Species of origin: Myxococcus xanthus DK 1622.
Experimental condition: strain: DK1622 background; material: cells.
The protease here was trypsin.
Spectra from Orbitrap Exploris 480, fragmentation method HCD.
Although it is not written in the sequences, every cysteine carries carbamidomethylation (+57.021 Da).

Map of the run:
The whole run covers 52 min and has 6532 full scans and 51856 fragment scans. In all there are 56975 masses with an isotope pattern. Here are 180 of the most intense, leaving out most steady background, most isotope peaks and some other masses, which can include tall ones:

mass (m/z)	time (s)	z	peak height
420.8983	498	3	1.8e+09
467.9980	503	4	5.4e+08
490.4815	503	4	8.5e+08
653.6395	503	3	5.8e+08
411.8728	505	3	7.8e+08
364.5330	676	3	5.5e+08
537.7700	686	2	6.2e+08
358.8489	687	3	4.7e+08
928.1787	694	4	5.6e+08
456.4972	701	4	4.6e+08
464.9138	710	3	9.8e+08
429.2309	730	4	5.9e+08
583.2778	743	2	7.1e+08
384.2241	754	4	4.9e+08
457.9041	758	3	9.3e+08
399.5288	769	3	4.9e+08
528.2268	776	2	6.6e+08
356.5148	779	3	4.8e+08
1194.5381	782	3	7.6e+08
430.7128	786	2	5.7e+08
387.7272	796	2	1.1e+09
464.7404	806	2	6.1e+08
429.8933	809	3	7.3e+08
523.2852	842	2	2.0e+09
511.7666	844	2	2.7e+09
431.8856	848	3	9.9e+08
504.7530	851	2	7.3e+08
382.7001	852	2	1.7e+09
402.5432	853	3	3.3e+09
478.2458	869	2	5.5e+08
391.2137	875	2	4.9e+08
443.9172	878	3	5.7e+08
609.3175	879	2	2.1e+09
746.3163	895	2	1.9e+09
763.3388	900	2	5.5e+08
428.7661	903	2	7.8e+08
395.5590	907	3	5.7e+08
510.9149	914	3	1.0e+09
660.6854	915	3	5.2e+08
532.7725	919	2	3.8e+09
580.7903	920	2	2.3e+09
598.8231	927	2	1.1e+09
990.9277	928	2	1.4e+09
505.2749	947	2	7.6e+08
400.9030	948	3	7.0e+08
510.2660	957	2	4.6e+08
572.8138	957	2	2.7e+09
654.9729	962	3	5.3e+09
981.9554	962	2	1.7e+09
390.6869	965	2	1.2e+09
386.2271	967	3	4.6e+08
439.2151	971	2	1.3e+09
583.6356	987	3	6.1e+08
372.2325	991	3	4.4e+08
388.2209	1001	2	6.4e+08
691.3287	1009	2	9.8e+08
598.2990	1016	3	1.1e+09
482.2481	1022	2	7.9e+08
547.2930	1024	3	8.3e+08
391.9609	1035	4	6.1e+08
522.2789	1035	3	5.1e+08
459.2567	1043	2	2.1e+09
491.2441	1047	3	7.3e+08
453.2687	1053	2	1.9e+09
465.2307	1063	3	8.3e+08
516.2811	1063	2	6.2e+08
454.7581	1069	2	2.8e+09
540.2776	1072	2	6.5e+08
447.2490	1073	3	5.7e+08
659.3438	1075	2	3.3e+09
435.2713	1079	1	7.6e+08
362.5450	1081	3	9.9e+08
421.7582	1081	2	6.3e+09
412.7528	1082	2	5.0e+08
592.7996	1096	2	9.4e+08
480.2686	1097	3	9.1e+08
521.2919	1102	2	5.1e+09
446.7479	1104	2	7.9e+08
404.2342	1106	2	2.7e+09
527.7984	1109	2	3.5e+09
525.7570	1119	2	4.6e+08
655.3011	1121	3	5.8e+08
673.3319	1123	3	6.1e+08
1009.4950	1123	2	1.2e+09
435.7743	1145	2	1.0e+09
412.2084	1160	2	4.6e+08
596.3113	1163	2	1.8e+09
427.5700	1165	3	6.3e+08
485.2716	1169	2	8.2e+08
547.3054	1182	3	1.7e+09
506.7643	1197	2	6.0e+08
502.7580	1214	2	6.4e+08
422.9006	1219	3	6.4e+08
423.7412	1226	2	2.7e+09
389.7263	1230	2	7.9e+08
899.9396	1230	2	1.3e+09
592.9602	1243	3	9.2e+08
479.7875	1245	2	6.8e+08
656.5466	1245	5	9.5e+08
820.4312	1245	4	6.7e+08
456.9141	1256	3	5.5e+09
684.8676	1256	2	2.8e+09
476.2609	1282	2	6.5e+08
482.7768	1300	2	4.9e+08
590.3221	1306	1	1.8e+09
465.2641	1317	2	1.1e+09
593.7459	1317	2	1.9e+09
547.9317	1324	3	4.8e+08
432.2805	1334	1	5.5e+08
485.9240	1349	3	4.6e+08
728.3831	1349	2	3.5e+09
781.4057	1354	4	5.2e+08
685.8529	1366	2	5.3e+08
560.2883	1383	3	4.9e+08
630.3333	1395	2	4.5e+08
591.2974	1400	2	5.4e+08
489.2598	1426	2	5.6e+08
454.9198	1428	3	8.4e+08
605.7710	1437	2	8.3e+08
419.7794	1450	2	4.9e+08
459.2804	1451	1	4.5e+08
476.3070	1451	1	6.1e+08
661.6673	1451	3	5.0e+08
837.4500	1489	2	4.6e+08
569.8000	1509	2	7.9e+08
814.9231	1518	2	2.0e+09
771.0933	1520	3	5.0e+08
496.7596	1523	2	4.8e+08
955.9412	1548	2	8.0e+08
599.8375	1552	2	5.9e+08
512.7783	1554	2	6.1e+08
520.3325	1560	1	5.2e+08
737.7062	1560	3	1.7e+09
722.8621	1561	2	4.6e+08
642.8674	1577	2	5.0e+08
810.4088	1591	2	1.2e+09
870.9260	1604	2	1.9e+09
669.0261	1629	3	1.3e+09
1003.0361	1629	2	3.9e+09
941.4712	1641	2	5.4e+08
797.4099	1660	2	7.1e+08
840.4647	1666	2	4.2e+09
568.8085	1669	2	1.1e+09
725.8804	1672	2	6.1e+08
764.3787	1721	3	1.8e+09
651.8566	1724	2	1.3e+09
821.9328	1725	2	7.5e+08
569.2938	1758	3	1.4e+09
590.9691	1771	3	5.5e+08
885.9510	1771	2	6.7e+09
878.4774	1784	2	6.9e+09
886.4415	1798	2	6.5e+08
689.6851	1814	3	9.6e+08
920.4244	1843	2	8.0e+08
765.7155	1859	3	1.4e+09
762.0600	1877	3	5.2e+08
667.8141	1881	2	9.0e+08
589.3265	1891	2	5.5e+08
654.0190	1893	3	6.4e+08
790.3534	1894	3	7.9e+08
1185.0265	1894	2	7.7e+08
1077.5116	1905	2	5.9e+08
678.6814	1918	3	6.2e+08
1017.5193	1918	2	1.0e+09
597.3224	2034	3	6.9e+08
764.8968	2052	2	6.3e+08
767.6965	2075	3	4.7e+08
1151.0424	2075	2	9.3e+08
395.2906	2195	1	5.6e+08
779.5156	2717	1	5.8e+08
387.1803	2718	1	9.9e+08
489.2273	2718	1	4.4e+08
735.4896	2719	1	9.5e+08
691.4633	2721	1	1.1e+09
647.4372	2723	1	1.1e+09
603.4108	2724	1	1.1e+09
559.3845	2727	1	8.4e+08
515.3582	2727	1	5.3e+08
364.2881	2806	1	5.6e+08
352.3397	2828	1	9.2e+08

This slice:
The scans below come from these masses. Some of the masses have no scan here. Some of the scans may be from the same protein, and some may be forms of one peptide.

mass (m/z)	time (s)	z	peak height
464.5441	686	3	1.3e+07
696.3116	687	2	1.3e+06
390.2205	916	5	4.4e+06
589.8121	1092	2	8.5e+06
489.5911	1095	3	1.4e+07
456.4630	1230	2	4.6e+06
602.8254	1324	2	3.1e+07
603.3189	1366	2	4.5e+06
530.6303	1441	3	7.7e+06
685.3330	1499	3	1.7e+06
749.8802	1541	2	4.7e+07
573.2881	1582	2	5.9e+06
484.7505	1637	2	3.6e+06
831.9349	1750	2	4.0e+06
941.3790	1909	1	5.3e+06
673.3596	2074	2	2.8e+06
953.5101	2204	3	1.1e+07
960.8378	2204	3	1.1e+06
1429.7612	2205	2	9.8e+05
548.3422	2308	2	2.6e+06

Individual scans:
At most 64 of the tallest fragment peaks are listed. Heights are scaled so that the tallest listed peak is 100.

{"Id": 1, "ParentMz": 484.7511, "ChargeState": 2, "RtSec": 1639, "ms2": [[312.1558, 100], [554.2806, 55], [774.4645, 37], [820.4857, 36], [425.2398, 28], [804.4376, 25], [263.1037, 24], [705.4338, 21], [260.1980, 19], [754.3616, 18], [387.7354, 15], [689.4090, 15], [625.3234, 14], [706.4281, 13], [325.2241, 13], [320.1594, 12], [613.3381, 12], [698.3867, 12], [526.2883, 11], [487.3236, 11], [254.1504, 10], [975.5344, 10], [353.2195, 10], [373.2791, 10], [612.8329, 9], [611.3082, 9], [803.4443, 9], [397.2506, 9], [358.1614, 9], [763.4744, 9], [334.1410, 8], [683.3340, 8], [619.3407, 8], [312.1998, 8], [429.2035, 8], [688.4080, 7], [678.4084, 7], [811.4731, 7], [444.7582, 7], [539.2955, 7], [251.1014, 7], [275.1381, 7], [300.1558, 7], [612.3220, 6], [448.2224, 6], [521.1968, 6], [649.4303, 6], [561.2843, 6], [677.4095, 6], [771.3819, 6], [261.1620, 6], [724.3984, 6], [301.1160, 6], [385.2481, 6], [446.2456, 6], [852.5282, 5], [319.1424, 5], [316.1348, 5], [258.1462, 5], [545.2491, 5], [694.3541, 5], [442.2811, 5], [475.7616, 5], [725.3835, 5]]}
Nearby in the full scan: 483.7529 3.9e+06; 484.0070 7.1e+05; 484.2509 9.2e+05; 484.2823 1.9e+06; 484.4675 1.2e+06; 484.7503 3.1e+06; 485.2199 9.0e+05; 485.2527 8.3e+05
Proposed sequence: unidentified

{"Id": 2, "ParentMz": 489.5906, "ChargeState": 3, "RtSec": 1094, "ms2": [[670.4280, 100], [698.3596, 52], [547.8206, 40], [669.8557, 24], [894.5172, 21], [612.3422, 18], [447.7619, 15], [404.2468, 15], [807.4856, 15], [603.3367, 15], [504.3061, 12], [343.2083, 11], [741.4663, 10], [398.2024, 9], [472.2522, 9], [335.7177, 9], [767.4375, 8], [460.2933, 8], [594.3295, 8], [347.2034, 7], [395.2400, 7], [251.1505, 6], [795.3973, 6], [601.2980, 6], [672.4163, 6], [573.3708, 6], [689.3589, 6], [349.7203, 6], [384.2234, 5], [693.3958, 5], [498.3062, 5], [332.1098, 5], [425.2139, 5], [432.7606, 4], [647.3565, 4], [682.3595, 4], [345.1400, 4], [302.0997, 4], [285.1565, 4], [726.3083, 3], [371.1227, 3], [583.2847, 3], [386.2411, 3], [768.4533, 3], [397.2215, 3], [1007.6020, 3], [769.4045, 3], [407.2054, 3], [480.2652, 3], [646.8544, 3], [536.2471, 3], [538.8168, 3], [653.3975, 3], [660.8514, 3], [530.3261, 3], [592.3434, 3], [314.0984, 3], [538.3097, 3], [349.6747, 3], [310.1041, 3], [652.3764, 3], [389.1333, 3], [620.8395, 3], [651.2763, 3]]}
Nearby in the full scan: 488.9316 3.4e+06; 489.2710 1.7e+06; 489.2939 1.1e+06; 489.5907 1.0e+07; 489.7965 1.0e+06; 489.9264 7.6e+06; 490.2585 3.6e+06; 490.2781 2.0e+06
Proposed sequence: AGDESLSHPLLTAR, near certain
Protein: ATP synthase gamma chain (atpG, Q1CX34)
Ions assigned: 302.10 [internal GDE]; 314.10 [internal DES-18]; 332.11 [internal DES]; 335.72 [y6^2+]; 347.20 [y3]; 389.13 [internal GDES]; 395.24 [y7-18^2+]; 404.25 [y7^2+]; 425.21 [internal SLSH]; 447.76 [y8^2+]; 460.29 [y4]; 504.31 [y9^2+]; 538.82 [y10-18^2+]; 547.82 [y10^2+]; 573.37 [y5]; 603.34 [y11-18^2+]; 612.34 [y11^2+]; 653.40 [y6-17]; 660.85 [y12-18^2+]; 669.86 [y12^2+]; 670.43 [y6]; 689.36 [y13-18^2+]; 698.36 [y13^2+]; 807.49 [y7]; 894.52 [y8]; 1007.60 [y9]

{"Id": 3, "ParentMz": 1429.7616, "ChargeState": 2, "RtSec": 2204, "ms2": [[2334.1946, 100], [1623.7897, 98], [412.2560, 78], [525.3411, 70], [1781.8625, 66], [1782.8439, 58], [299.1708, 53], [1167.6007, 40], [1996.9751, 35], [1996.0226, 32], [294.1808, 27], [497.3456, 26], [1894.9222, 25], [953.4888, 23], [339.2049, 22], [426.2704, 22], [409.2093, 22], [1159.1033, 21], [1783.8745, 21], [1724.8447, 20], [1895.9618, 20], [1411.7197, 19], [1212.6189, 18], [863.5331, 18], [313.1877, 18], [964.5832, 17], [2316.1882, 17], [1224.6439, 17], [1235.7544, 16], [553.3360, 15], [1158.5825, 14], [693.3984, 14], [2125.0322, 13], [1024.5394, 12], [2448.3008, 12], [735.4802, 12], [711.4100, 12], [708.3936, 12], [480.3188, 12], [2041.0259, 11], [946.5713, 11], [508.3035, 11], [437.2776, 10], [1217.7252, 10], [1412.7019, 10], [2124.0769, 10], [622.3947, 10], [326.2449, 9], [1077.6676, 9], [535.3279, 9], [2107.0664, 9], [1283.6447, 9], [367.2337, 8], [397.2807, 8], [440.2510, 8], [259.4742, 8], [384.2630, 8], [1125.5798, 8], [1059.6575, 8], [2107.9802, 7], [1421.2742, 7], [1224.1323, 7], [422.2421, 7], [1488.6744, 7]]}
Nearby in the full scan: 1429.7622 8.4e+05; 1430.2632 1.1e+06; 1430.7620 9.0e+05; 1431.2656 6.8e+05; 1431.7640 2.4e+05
Proposed sequence: VAQLLPLQTLGTPDQASTAGSTSLVDFK, near certain
Protein: ATP synthase gamma chain (atpG, Q1CX34)
Ions assigned: 294.18 [y2]; 299.17 [b3]; 313.19 [internal AQL]; 339.20 [internal PLQ]; 384.26 [a4]; 409.21 [y3]; 412.26 [b4]; 426.27 [internal AQLL]; 440.25 [internal PLQT]; 497.35 [a5]; 508.30 [b5-17]; 525.34 [b5]; 553.34 [internal PLQTL]; 622.39 [b6]; 708.39 [y6]; 735.48 [b7]; 863.53 [b8]; 946.57 [b9-18]; 953.49 [y9]; 964.58 [b9]; 1024.54 [y10]; 1059.66 [b10-18]; 1077.67 [b10]; 1125.58 [y11]; 1158.58 [y23-18^2+]; 1159.10 [y23-17^2+]; 1167.60 [y23^2+]; 1212.62 [y12]; 1217.73 [b12-18]; 1224.13 [y24^2+]; 1224.64 [y24^2+ M+1]; 1235.75 [b12]; 1283.64 [y13]; 1411.72 [y14]; 1421.27 [precursor-17^2+]; 1623.79 [y16]; 1724.84 [y17]; 1781.86 [y18]; 1894.92 [y19]; 1996.02 [y20]; 2124.08 [y21]; 2316.19 [y23-18]; 2334.19 [y23]

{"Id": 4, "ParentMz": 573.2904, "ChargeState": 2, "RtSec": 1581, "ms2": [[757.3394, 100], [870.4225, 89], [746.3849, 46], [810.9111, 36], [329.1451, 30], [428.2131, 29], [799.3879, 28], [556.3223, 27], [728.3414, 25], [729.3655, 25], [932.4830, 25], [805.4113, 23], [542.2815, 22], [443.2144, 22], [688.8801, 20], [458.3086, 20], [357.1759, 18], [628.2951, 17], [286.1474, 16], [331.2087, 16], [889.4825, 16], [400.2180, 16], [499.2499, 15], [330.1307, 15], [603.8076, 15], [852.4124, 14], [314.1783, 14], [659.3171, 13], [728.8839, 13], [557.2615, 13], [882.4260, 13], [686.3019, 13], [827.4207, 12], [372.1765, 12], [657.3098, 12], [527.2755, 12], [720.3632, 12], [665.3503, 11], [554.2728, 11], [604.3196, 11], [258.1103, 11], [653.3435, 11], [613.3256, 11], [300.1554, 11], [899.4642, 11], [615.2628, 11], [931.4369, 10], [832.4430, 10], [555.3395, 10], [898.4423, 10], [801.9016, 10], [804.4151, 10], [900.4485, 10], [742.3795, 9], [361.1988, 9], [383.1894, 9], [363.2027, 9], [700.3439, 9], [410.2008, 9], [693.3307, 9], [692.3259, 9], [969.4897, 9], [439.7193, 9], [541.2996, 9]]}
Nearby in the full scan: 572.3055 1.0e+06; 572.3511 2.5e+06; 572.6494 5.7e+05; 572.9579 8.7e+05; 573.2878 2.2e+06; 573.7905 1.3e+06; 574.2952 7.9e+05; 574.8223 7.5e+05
Proposed sequence: AAADVAEELVAS, near certain
Protein: ATP synthase gamma chain (atpG, Q1CX34)
Ions assigned: 258.11 [internal AAD]; 300.16 [internal VAE]; 329.15 [b4]; 330.13 [internal AEE]; 357.18 [internal AADV]; 372.18 [internal EEL]; 400.22 [a5]; 410.20 [b5-18]; 428.21 [b5]; 443.21 [internal AEEL]; 499.25 [b6]; 628.30 [b7]; 700.34 [y7-18]; 757.34 [b8]; 852.41 [b9-18]; 870.42 [b9]; 969.49 [b10]

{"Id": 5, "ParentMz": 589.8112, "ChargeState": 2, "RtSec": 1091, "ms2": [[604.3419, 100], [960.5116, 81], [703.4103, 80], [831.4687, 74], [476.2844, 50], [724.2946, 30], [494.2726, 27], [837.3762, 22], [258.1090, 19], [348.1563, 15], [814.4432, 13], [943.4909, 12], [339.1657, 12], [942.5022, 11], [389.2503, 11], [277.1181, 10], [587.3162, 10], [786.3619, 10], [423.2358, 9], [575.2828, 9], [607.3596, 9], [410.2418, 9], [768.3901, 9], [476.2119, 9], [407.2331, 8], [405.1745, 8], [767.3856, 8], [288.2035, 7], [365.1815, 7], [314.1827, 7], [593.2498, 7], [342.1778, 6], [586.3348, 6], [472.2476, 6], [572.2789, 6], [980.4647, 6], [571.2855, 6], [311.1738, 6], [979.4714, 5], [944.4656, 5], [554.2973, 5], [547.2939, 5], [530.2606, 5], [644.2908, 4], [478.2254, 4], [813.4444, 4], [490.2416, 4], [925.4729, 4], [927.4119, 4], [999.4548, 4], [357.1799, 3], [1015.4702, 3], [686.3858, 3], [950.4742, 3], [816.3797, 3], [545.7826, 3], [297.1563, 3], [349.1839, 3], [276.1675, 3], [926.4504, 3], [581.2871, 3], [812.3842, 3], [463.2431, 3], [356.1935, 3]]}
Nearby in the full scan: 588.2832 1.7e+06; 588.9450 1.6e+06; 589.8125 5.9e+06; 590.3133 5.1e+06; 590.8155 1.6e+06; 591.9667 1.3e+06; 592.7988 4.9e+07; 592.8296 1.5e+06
Proposed sequence: AFEQVQSTLR, near certain
Protein: Adenosylmethionine-8-amino-7-oxononanoate aminotransferase (bioA, Q1DFH5)
Ions assigned: 258.11 [internal EQ]; 277.12 [internal FE]; 288.20 [y2]; 339.17 [internal EQV-18]; 348.16 [b3]; 356.19 [internal QVQ]; 357.18 [internal EQV]; 389.25 [y3]; 405.17 [internal FEQ]; 407.23 [y7-18^2+]; 472.25 [y8-17^2+]; 476.21 [b4]; 476.28 [y4]; 545.78 [y9-17^2+]; 554.30 [y9^2+]; 575.28 [b5]; 586.33 [y5-18]; 587.32 [y5-17]; 604.34 [y5]; 686.39 [y6-17]; 703.41 [y6]; 814.44 [y7-17]; 831.47 [y7]; 942.50 [y8-18]; 943.49 [y8-17]; 960.51 [y8]
Looks chimeric with: AAAEKAEDPDCLAFTR/3 at m/z 588.95, with 276.17 [y2]; 423.24 [y3]; 494.27 [y4]; 607.36 [y5]; 767.39 [y6]; 786.36 [b8]; 979.47 [y8]

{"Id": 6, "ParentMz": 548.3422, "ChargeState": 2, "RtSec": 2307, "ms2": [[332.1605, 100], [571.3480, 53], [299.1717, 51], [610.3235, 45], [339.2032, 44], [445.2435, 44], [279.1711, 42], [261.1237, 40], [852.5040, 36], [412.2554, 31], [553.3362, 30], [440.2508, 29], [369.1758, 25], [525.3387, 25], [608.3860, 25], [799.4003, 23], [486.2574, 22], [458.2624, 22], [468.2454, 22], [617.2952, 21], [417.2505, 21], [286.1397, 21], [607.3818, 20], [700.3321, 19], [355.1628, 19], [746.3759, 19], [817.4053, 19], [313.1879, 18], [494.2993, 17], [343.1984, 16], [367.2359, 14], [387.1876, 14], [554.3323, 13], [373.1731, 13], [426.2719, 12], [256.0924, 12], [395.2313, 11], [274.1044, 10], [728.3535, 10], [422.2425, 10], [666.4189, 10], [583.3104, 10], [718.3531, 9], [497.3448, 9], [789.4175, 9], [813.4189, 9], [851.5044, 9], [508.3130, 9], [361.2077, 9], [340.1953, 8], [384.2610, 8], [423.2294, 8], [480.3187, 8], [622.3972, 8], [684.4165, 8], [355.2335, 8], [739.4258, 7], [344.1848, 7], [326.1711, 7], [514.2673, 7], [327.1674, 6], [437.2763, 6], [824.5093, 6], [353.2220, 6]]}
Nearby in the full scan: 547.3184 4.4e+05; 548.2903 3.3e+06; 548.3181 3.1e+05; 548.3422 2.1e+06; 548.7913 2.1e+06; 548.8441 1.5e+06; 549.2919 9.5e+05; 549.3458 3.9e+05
Relative to scan 3, this peptide measures about 1762.84 Da lighter. The peaks in common include that scan's b3, b4, b5 and b6. Moved by the same mass: scan 3's y23 to 571.35 (y5 here).
Proposed sequence: VAQLLPLQTL, near certain
Protein: ATP synthase gamma chain (atpG, Q1CX34)
Ions assigned: 299.17 [b3]; 313.19 [internal AQL]; 339.20 [internal PLQ]; 343.20 [y3-18]; 344.18 [y3-17]; 355.23 [internal QLL]; 361.21 [y3]; 384.26 [a4]; 395.23 [b4-17]; 412.26 [b4]; 426.27 [internal AQLL]; 440.25 [internal PLQT]; 497.34 [a5]; 508.31 [b5-17]; 525.34 [b5]; 553.34 [y5-18]; 571.35 [y5]; 622.40 [b6]; 666.42 [y6-18]

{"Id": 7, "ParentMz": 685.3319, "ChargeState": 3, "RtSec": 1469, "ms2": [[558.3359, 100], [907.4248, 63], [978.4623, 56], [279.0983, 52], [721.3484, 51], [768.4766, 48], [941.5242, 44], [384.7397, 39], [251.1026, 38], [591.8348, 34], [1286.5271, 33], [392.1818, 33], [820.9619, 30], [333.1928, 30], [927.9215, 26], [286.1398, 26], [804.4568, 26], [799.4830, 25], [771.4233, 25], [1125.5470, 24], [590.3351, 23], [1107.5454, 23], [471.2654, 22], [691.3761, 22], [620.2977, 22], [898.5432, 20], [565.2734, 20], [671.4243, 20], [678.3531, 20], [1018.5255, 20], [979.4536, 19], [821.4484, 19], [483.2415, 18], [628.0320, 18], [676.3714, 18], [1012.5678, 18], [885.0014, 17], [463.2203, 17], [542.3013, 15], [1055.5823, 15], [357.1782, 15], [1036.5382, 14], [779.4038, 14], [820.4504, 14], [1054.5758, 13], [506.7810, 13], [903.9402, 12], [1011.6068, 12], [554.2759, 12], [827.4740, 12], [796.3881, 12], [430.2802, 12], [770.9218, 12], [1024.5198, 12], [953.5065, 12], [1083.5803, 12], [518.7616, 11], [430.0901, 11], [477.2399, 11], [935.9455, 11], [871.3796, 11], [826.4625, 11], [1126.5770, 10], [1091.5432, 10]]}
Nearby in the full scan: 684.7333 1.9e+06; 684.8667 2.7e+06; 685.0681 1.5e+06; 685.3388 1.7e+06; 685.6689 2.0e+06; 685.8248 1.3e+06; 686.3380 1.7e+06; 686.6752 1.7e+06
Proposed sequence: ALYYGHSYCGNPLGAAIAR, toss-up
Protein: Adenosylmethionine-8-amino-7-oxononanoate aminotransferase (bioA, Q1DFH5), if the peptide is right
Ions assigned: 384.74 [y8^2+]; 430.28 [y4]; 558.34 [y6]; 671.42 [y7]; 768.48 [y8]; 1286.53 [b11]
Looks chimeric with: ADVAAHITGTVWK/2 at m/z 684.87, with 286.14 [b3]; 333.19 [y2]; 357.18 [b4]; 565.27 [b6]; 590.34 [y5]; 691.38 [y6]; 779.40 [b8]; 941.52 [y8]; 1036.54 [b11]

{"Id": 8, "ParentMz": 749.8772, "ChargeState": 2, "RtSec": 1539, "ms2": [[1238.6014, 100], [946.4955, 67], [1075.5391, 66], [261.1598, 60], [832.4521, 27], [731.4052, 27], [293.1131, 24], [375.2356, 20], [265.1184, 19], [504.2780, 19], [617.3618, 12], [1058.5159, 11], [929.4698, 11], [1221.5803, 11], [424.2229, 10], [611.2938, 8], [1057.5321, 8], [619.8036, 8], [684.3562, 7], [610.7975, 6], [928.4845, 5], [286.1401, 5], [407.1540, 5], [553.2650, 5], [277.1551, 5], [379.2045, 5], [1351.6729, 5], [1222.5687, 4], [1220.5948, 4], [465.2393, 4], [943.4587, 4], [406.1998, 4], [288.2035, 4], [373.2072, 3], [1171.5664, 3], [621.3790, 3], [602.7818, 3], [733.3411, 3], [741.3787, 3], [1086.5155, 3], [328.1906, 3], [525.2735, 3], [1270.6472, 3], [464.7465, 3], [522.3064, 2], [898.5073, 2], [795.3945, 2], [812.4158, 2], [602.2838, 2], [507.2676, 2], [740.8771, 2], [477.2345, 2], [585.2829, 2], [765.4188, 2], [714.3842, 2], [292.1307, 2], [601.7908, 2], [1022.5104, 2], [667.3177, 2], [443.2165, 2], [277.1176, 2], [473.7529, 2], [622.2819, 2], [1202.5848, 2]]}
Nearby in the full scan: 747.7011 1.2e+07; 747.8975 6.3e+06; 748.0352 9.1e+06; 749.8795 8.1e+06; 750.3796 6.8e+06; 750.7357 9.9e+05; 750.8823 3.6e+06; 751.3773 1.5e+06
Proposed sequence: FLYENTNLESIR, near certain
Protein: ATP synthase gamma chain (atpG, Q1CX34)
Ions assigned: 261.16 [b2]; 265.12 [internal YE-28]; 277.16 [internal LY]; 288.20 [y2]; 293.11 [internal YE]; 375.24 [y3]; 406.20 [internal LYE]; 407.15 [internal YEN]; 424.22 [b3]; 464.75 [y8-18^2+]; 465.24 [y8-17^2+]; 473.75 [y8^2+]; 504.28 [y4]; 525.27 [a4]; 553.27 [b4]; 610.80 [y10-18^2+]; 611.29 [y10-17^2+]; 617.36 [y5]; 619.80 [y10^2+]; 714.38 [y6-17]; 731.41 [y6]; 740.88 [precursor-18^2+]; 741.38 [precursor-18^2+ M+1]; 832.45 [y7]; 928.48 [y8-18]; 929.47 [y8-17]; 946.50 [y8]; 1057.53 [y9-18]; 1058.52 [y9-17]; 1075.54 [y9]; 1220.59 [y10-18]; 1221.58 [y10-17]; 1238.60 [y10]

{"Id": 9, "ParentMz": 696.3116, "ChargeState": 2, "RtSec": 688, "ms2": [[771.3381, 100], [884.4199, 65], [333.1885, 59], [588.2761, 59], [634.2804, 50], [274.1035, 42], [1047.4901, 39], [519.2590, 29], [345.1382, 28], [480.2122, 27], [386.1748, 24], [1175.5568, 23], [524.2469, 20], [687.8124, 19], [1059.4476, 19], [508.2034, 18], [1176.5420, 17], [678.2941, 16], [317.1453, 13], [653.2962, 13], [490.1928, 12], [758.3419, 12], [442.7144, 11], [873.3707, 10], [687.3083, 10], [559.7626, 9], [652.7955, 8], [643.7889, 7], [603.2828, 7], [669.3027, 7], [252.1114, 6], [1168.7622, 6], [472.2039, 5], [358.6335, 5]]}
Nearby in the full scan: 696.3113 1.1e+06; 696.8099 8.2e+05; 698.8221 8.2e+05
Proposed sequence: SEGAYLHDADGTR, near certain
Protein: Adenosylmethionine-8-amino-7-oxononanoate aminotransferase (bioA, Q1DFH5)
Ions assigned: 274.10 [b3]; 317.15 [a4]; 333.19 [y3]; 345.14 [b4]; 386.17 [y7^2+]; 442.71 [y8^2+]; 480.21 [a5]; 490.19 [b5-18]; 508.20 [b5]; 519.26 [y5]; 524.25 [y9^2+]; 559.76 [y10^2+]; 588.28 [y11^2+]; 603.28 [b6-18]; 634.28 [y6]; 643.79 [y12-18^2+]; 652.80 [y12^2+]; 653.30 [y12^2+ M+1]; 687.31 [precursor-18^2+]; 687.81 [precursor-17^2+]; 758.34 [b7]; 771.34 [y7]; 873.37 [b8]; 884.42 [y8]; 1047.49 [y9]; 1059.45 [b10]; 1175.56 [y11]

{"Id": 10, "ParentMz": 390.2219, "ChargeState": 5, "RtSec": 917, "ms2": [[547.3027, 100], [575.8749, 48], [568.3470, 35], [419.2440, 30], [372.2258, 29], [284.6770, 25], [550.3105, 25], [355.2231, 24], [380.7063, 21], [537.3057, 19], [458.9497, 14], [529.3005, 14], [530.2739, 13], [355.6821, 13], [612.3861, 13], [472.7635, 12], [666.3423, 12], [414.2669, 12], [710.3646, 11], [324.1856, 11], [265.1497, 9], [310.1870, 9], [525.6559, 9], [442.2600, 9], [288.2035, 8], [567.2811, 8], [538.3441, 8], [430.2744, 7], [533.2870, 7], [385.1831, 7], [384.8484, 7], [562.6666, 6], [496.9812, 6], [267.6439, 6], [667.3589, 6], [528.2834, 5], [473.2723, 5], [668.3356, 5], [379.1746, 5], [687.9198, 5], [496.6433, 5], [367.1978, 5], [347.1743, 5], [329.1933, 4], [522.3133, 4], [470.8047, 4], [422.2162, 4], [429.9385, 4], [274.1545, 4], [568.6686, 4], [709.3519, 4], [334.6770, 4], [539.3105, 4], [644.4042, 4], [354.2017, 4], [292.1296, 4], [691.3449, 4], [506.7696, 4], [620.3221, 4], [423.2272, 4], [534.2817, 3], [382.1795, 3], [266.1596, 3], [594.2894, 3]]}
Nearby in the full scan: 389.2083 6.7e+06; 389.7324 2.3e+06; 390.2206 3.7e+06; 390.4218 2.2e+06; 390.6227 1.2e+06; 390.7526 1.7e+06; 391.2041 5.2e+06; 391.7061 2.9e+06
Relative to scan 2, this peptide measures about 480.32 Da heavier. Moved by the same mass, divided by the ion's charge: that scan's y6^2+ to 575.87 (y10^2+ here), y7^2+ to 644.40 (y11^2+ here), y8^2+ to 687.92 (y12^2+ here).
Proposed sequence: AGDESLSHPLLTARPVKR, very likely
Protein: ATP synthase gamma chain (atpG, Q1CX34)
Ions assigned: 355.22 [y6-17^2+]; 414.27 [y7^2+]; 429.94 [y11^3+]; 458.95 [y12^3+]; 470.80 [y8^2+]; 496.64 [y13^3+]; 496.98 [y13^3+ M+1]; 525.66 [y14^3+]; 568.67 [y15^3+]; 575.87 [y10^2+]; 644.40 [y11^2+]; 687.92 [y12^2+]

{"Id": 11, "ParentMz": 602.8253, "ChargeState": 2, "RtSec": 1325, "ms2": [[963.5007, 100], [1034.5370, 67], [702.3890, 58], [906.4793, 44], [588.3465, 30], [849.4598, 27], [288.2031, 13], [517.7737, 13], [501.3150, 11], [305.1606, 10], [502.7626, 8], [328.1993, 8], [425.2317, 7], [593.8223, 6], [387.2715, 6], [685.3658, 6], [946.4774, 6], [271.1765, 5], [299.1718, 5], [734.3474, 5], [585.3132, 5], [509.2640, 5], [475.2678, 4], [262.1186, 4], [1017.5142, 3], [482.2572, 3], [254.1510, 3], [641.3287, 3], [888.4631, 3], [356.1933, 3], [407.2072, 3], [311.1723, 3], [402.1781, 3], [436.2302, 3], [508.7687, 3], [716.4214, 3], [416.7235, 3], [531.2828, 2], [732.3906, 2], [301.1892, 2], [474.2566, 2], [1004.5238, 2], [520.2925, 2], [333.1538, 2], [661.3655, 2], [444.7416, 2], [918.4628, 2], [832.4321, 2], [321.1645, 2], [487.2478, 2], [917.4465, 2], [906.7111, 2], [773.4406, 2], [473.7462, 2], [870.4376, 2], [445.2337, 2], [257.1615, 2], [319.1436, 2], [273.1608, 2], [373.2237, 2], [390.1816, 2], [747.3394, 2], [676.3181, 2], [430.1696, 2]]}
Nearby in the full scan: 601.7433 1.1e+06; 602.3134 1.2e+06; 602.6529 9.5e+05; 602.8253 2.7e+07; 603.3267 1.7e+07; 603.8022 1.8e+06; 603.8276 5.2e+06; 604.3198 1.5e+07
Proposed sequence: GLAGGFNSNVIR, near certain
Protein: ATP synthase gamma chain (atpG, Q1CX34)
Ions assigned: 262.12 [internal FN]; 271.18 [y2-17]; 288.20 [y2]; 299.17 [b4]; 328.20 [a5]; 333.15 [internal AGGF]; 356.19 [b5]; 387.27 [y3]; 416.72 [y7-17^2+]; 425.23 [y7^2+]; 444.74 [y8-18^2+]; 445.23 [y8-17^2+]; 482.26 [y9^2+]; 501.32 [y4]; 508.77 [y10-18^2+]; 509.26 [y10-17^2+]; 517.77 [y10^2+]; 588.35 [y5]; 593.82 [precursor-18^2+]; 685.37 [y6-17]; 702.39 [y6]; 832.43 [y7-17]; 849.46 [y7]; 888.46 [y8-18]; 906.48 [y8]; 917.45 [b10]; 946.48 [y9-17]; 963.50 [y9]; 1017.51 [y10-17]; 1034.54 [y10]
Looks chimeric with: AALETPPVGVAGTPGGEPGK/3 at m/z 602.32, with 301.19 [y3]; 487.25 [y5]; 641.33 [y7]; 870.44 [y10]

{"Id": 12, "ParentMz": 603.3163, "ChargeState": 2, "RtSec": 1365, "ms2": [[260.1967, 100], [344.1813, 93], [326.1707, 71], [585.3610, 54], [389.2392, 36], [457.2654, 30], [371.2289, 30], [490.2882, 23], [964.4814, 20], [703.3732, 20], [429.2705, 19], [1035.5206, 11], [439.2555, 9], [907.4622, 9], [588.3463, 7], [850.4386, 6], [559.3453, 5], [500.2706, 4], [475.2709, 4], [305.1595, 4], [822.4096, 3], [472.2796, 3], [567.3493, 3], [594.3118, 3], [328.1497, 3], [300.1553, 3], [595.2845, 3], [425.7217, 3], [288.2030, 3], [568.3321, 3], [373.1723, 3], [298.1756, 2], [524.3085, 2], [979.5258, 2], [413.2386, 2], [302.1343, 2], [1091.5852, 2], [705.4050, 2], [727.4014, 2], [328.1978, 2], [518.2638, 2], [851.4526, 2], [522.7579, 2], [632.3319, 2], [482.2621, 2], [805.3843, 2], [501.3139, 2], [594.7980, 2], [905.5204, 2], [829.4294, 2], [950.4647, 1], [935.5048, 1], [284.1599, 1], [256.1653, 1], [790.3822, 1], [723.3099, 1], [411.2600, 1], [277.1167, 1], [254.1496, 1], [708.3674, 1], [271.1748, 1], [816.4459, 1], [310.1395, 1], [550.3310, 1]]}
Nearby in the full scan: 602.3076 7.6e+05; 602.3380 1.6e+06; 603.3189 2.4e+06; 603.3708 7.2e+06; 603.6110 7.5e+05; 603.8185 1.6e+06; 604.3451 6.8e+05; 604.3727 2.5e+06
Compared with scan 11, this peptide measures about 0.98 Da heavier. Shared peaks include scan 11's y2, y4 and y5. Moved by the same mass, divided by the ion's charge: scan 11's y6 to 703.37, y7 to 850.44, y7^2+ to 425.72, y8 to 907.46, y9 to 964.48.
Proposed sequence: GLAGGFN(+0.98)SNVIR, very likely
Protein: ATP synthase gamma chain (atpG, Q1CX34)
Ions assigned: 271.17 [y2-17]; 288.20 [y2]; 425.72 [y7^2+]; 501.31 [y4]; 518.26 [y10^2+]; 588.35 [y5]; 594.31 [precursor-18^2+]; 594.80 [precursor-17^2+]; 703.37 [y6]; 850.44 [y7]; 907.46 [y8]; 964.48 [y9]; 1035.52 [y10]

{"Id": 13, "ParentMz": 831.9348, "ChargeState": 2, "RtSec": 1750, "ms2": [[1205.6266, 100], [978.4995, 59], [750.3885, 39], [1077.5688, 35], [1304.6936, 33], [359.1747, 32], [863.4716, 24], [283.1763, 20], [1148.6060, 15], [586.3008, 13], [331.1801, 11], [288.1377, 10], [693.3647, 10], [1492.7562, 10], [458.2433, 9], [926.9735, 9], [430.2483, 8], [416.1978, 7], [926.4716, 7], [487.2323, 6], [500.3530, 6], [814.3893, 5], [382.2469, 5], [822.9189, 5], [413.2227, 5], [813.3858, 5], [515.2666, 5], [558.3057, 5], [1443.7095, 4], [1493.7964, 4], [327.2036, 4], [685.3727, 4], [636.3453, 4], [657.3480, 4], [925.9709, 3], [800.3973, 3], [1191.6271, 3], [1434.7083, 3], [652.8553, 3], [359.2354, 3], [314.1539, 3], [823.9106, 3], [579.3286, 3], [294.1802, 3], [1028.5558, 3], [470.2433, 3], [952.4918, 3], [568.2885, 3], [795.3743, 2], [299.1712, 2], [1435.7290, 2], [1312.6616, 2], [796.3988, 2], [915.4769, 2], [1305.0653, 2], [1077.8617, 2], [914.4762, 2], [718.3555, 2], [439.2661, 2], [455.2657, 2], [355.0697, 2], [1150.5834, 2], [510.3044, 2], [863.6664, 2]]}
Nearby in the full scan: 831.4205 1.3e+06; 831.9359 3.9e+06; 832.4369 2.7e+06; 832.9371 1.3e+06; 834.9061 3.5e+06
Proposed sequence: AVGMVGAVDLGGGGYLAR, near certain
Protein: Adenosylmethionine-8-amino-7-oxononanoate aminotransferase (bioA, Q1DFH5)
Ions assigned: 288.14 [internal VGM]; 327.20 [internal VGAV]; 331.18 [a4]; 359.17 [b4]; 430.25 [a5]; 458.24 [b5]; 515.27 [b6]; 558.31 [a7]; 568.29 [b7-18]; 579.33 [y5]; 586.30 [b7]; 636.35 [y6]; 652.86 [y14^2+]; 685.37 [b8]; 693.36 [y7]; 750.39 [y8]; 800.40 [b9]; 863.47 [y9]; 952.49 [b11-18]; 978.50 [y10]; 1077.57 [y11]; 1148.61 [y12]; 1205.63 [y13]; 1304.69 [y14]; 1435.73 [y15]; 1492.76 [y16]

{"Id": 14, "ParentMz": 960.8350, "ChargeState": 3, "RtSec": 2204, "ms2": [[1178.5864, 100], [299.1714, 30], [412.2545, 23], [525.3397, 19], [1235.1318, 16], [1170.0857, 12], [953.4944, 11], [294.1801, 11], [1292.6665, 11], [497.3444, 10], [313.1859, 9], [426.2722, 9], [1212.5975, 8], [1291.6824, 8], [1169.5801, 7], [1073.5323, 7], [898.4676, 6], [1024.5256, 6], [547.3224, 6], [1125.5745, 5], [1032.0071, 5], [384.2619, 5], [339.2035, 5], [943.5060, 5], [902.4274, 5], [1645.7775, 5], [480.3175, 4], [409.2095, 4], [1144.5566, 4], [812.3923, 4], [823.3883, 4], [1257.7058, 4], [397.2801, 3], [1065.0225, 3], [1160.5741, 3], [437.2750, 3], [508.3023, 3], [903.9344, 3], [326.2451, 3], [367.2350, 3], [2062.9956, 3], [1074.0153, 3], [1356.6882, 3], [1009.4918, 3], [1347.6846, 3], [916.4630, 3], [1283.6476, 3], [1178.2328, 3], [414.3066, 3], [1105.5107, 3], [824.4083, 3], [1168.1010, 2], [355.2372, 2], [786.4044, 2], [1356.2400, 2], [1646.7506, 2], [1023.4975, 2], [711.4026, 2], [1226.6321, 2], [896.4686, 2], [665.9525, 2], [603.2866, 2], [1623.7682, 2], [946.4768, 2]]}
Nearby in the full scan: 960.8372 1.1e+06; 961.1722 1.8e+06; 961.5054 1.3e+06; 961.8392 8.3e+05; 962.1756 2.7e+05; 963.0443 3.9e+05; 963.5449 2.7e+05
Compared with scan 3, this peptide measures about 21.97 Da heavier. Shared peaks include that scan's b5, y2, y3, y9, y10, y11, y12 and y13. Shifted by that mass, divided by the ion's charge: that scan's y16 to 1645.78, y23^2+ to 1178.59, y24^2+ to 1235.13.
Proposed sequence: VAQLLPLQTLGTPDQASTAGSTSLVDFK + a sodium ion in place of a proton (+21.982 Da) (site open), very likely
Protein: ATP synthase gamma chain (atpG, Q1CX34)
Ions assigned: 294.18 [y2]; 299.17 [b3]; 313.19 [internal AQL]; 339.20 [internal PLQ]; 355.24 [internal QLL]; 384.26 [a4]; 409.21 [y3]; 412.25 [b4]; 426.27 [internal AQLL]; 497.34 [a5]; 525.34 [b5]; 823.39 [y16^2+]; 896.47 [y8]; 902.43 [y18^2+]; 953.49 [y9]; 1009.49 [y20^2+]; 1024.53 [y10]; 1065.02 [y21-17^2+]; 1073.53 [y21^2+]; 1125.57 [y11]; 1169.58 [y23-18^2+]; 1170.09 [y23-17^2+]; 1178.59 [y23^2+]; 1212.60 [y12]; 1226.63 [y24-17^2+]; 1235.13 [y24^2+]; 1283.65 [y13]; 1291.68 [y25^2+]; 1645.78 [y16]

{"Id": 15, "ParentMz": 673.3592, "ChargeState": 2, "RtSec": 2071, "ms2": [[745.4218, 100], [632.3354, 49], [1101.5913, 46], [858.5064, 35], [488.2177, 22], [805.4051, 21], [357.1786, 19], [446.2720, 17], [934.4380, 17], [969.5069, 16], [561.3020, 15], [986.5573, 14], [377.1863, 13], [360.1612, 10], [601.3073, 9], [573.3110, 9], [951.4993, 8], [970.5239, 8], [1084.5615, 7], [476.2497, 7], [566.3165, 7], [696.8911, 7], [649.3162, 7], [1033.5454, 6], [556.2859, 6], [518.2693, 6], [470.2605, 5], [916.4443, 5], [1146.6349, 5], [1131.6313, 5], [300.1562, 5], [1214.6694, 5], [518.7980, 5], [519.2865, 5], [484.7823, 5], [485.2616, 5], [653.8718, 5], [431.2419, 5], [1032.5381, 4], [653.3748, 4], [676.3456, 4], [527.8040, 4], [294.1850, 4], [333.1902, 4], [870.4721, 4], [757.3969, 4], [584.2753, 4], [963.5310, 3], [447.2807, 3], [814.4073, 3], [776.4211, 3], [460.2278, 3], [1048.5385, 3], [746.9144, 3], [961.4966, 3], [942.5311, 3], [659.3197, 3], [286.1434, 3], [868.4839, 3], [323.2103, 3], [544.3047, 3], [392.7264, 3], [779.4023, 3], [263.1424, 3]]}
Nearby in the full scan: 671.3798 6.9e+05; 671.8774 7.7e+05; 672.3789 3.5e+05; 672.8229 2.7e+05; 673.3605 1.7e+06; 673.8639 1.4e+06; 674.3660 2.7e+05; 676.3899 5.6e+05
Proposed sequence: MLDQIIADLSAR, near certain
Protein: ATP synthase gamma chain (atpG, Q1CX34)
Ions assigned: 300.16 [internal IAD]; 333.19 [y3]; 357.18 [internal LDQ]; 360.16 [b3]; 446.27 [y4]; 470.26 [internal LDQI]; 484.78 [y9-18^2+]; 488.22 [b4]; 561.30 [y5]; 573.31 [a5]; 584.28 [b5-17]; 601.31 [b5]; 632.34 [y6]; 745.42 [y7]; 858.51 [y8]; 986.56 [y9]; 1084.56 [y10-17]; 1101.59 [y10]; 1214.67 [y11]

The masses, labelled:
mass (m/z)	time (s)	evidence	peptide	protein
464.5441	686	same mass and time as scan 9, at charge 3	SEGAYLHDADGTR	bioA
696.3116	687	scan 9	SEGAYLHDADGTR	bioA
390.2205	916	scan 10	AGDESLSHPLLTARPVKR	atpG
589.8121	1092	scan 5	AFEQVQSTLR	bioA
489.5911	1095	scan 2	AGDESLSHPLLTAR	atpG
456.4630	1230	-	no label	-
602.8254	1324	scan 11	GLAGGFNSNVIR	atpG
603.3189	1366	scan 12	GLAGGFN(+0.98)SNVIR	atpG
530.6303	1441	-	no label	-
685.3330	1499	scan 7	ALYYGHSYCGNPLGAAIAR (uncertain)	bioA, if the peptide is right
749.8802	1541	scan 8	FLYENTNLESIR	atpG
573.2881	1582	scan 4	AAADVAEELVAS	atpG
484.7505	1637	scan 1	no label	-
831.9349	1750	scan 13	AVGMVGAVDLGGGGYLAR	bioA
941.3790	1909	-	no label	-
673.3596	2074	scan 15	MLDQIIADLSAR	atpG
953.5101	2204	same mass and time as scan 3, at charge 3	VAQLLPLQTLGTPDQASTAGSTSLVDFK	atpG
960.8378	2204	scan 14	VAQLLPLQTLGTPDQASTAGSTSLVDFK + a sodium ion in place of a proton (+21.982 Da) (site open)	atpG
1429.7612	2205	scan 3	VAQLLPLQTLGTPDQASTAGSTSLVDFK	atpG
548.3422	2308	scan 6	VAQLLPLQTL	atpG

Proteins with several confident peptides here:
- Scans 2, 3, 4, 6, 8, 10, 11, 12, 14 and 15: 8 peptides of ATP synthase gamma chain (atpG, Q1CX34). These scans cover residues 48-77, 88-99, 104-115, 149-160 and 186-213 of its 294 residues.
- Scans 5, 9 and 13: 3 peptides of Adenosylmethionine-8-amino-7-oxononanoate aminotransferase (bioA, Q1DFH5). These scans cover residues 36-48, 201-210 and 373-390 of its 443 residues. Scan 7 may belong here too.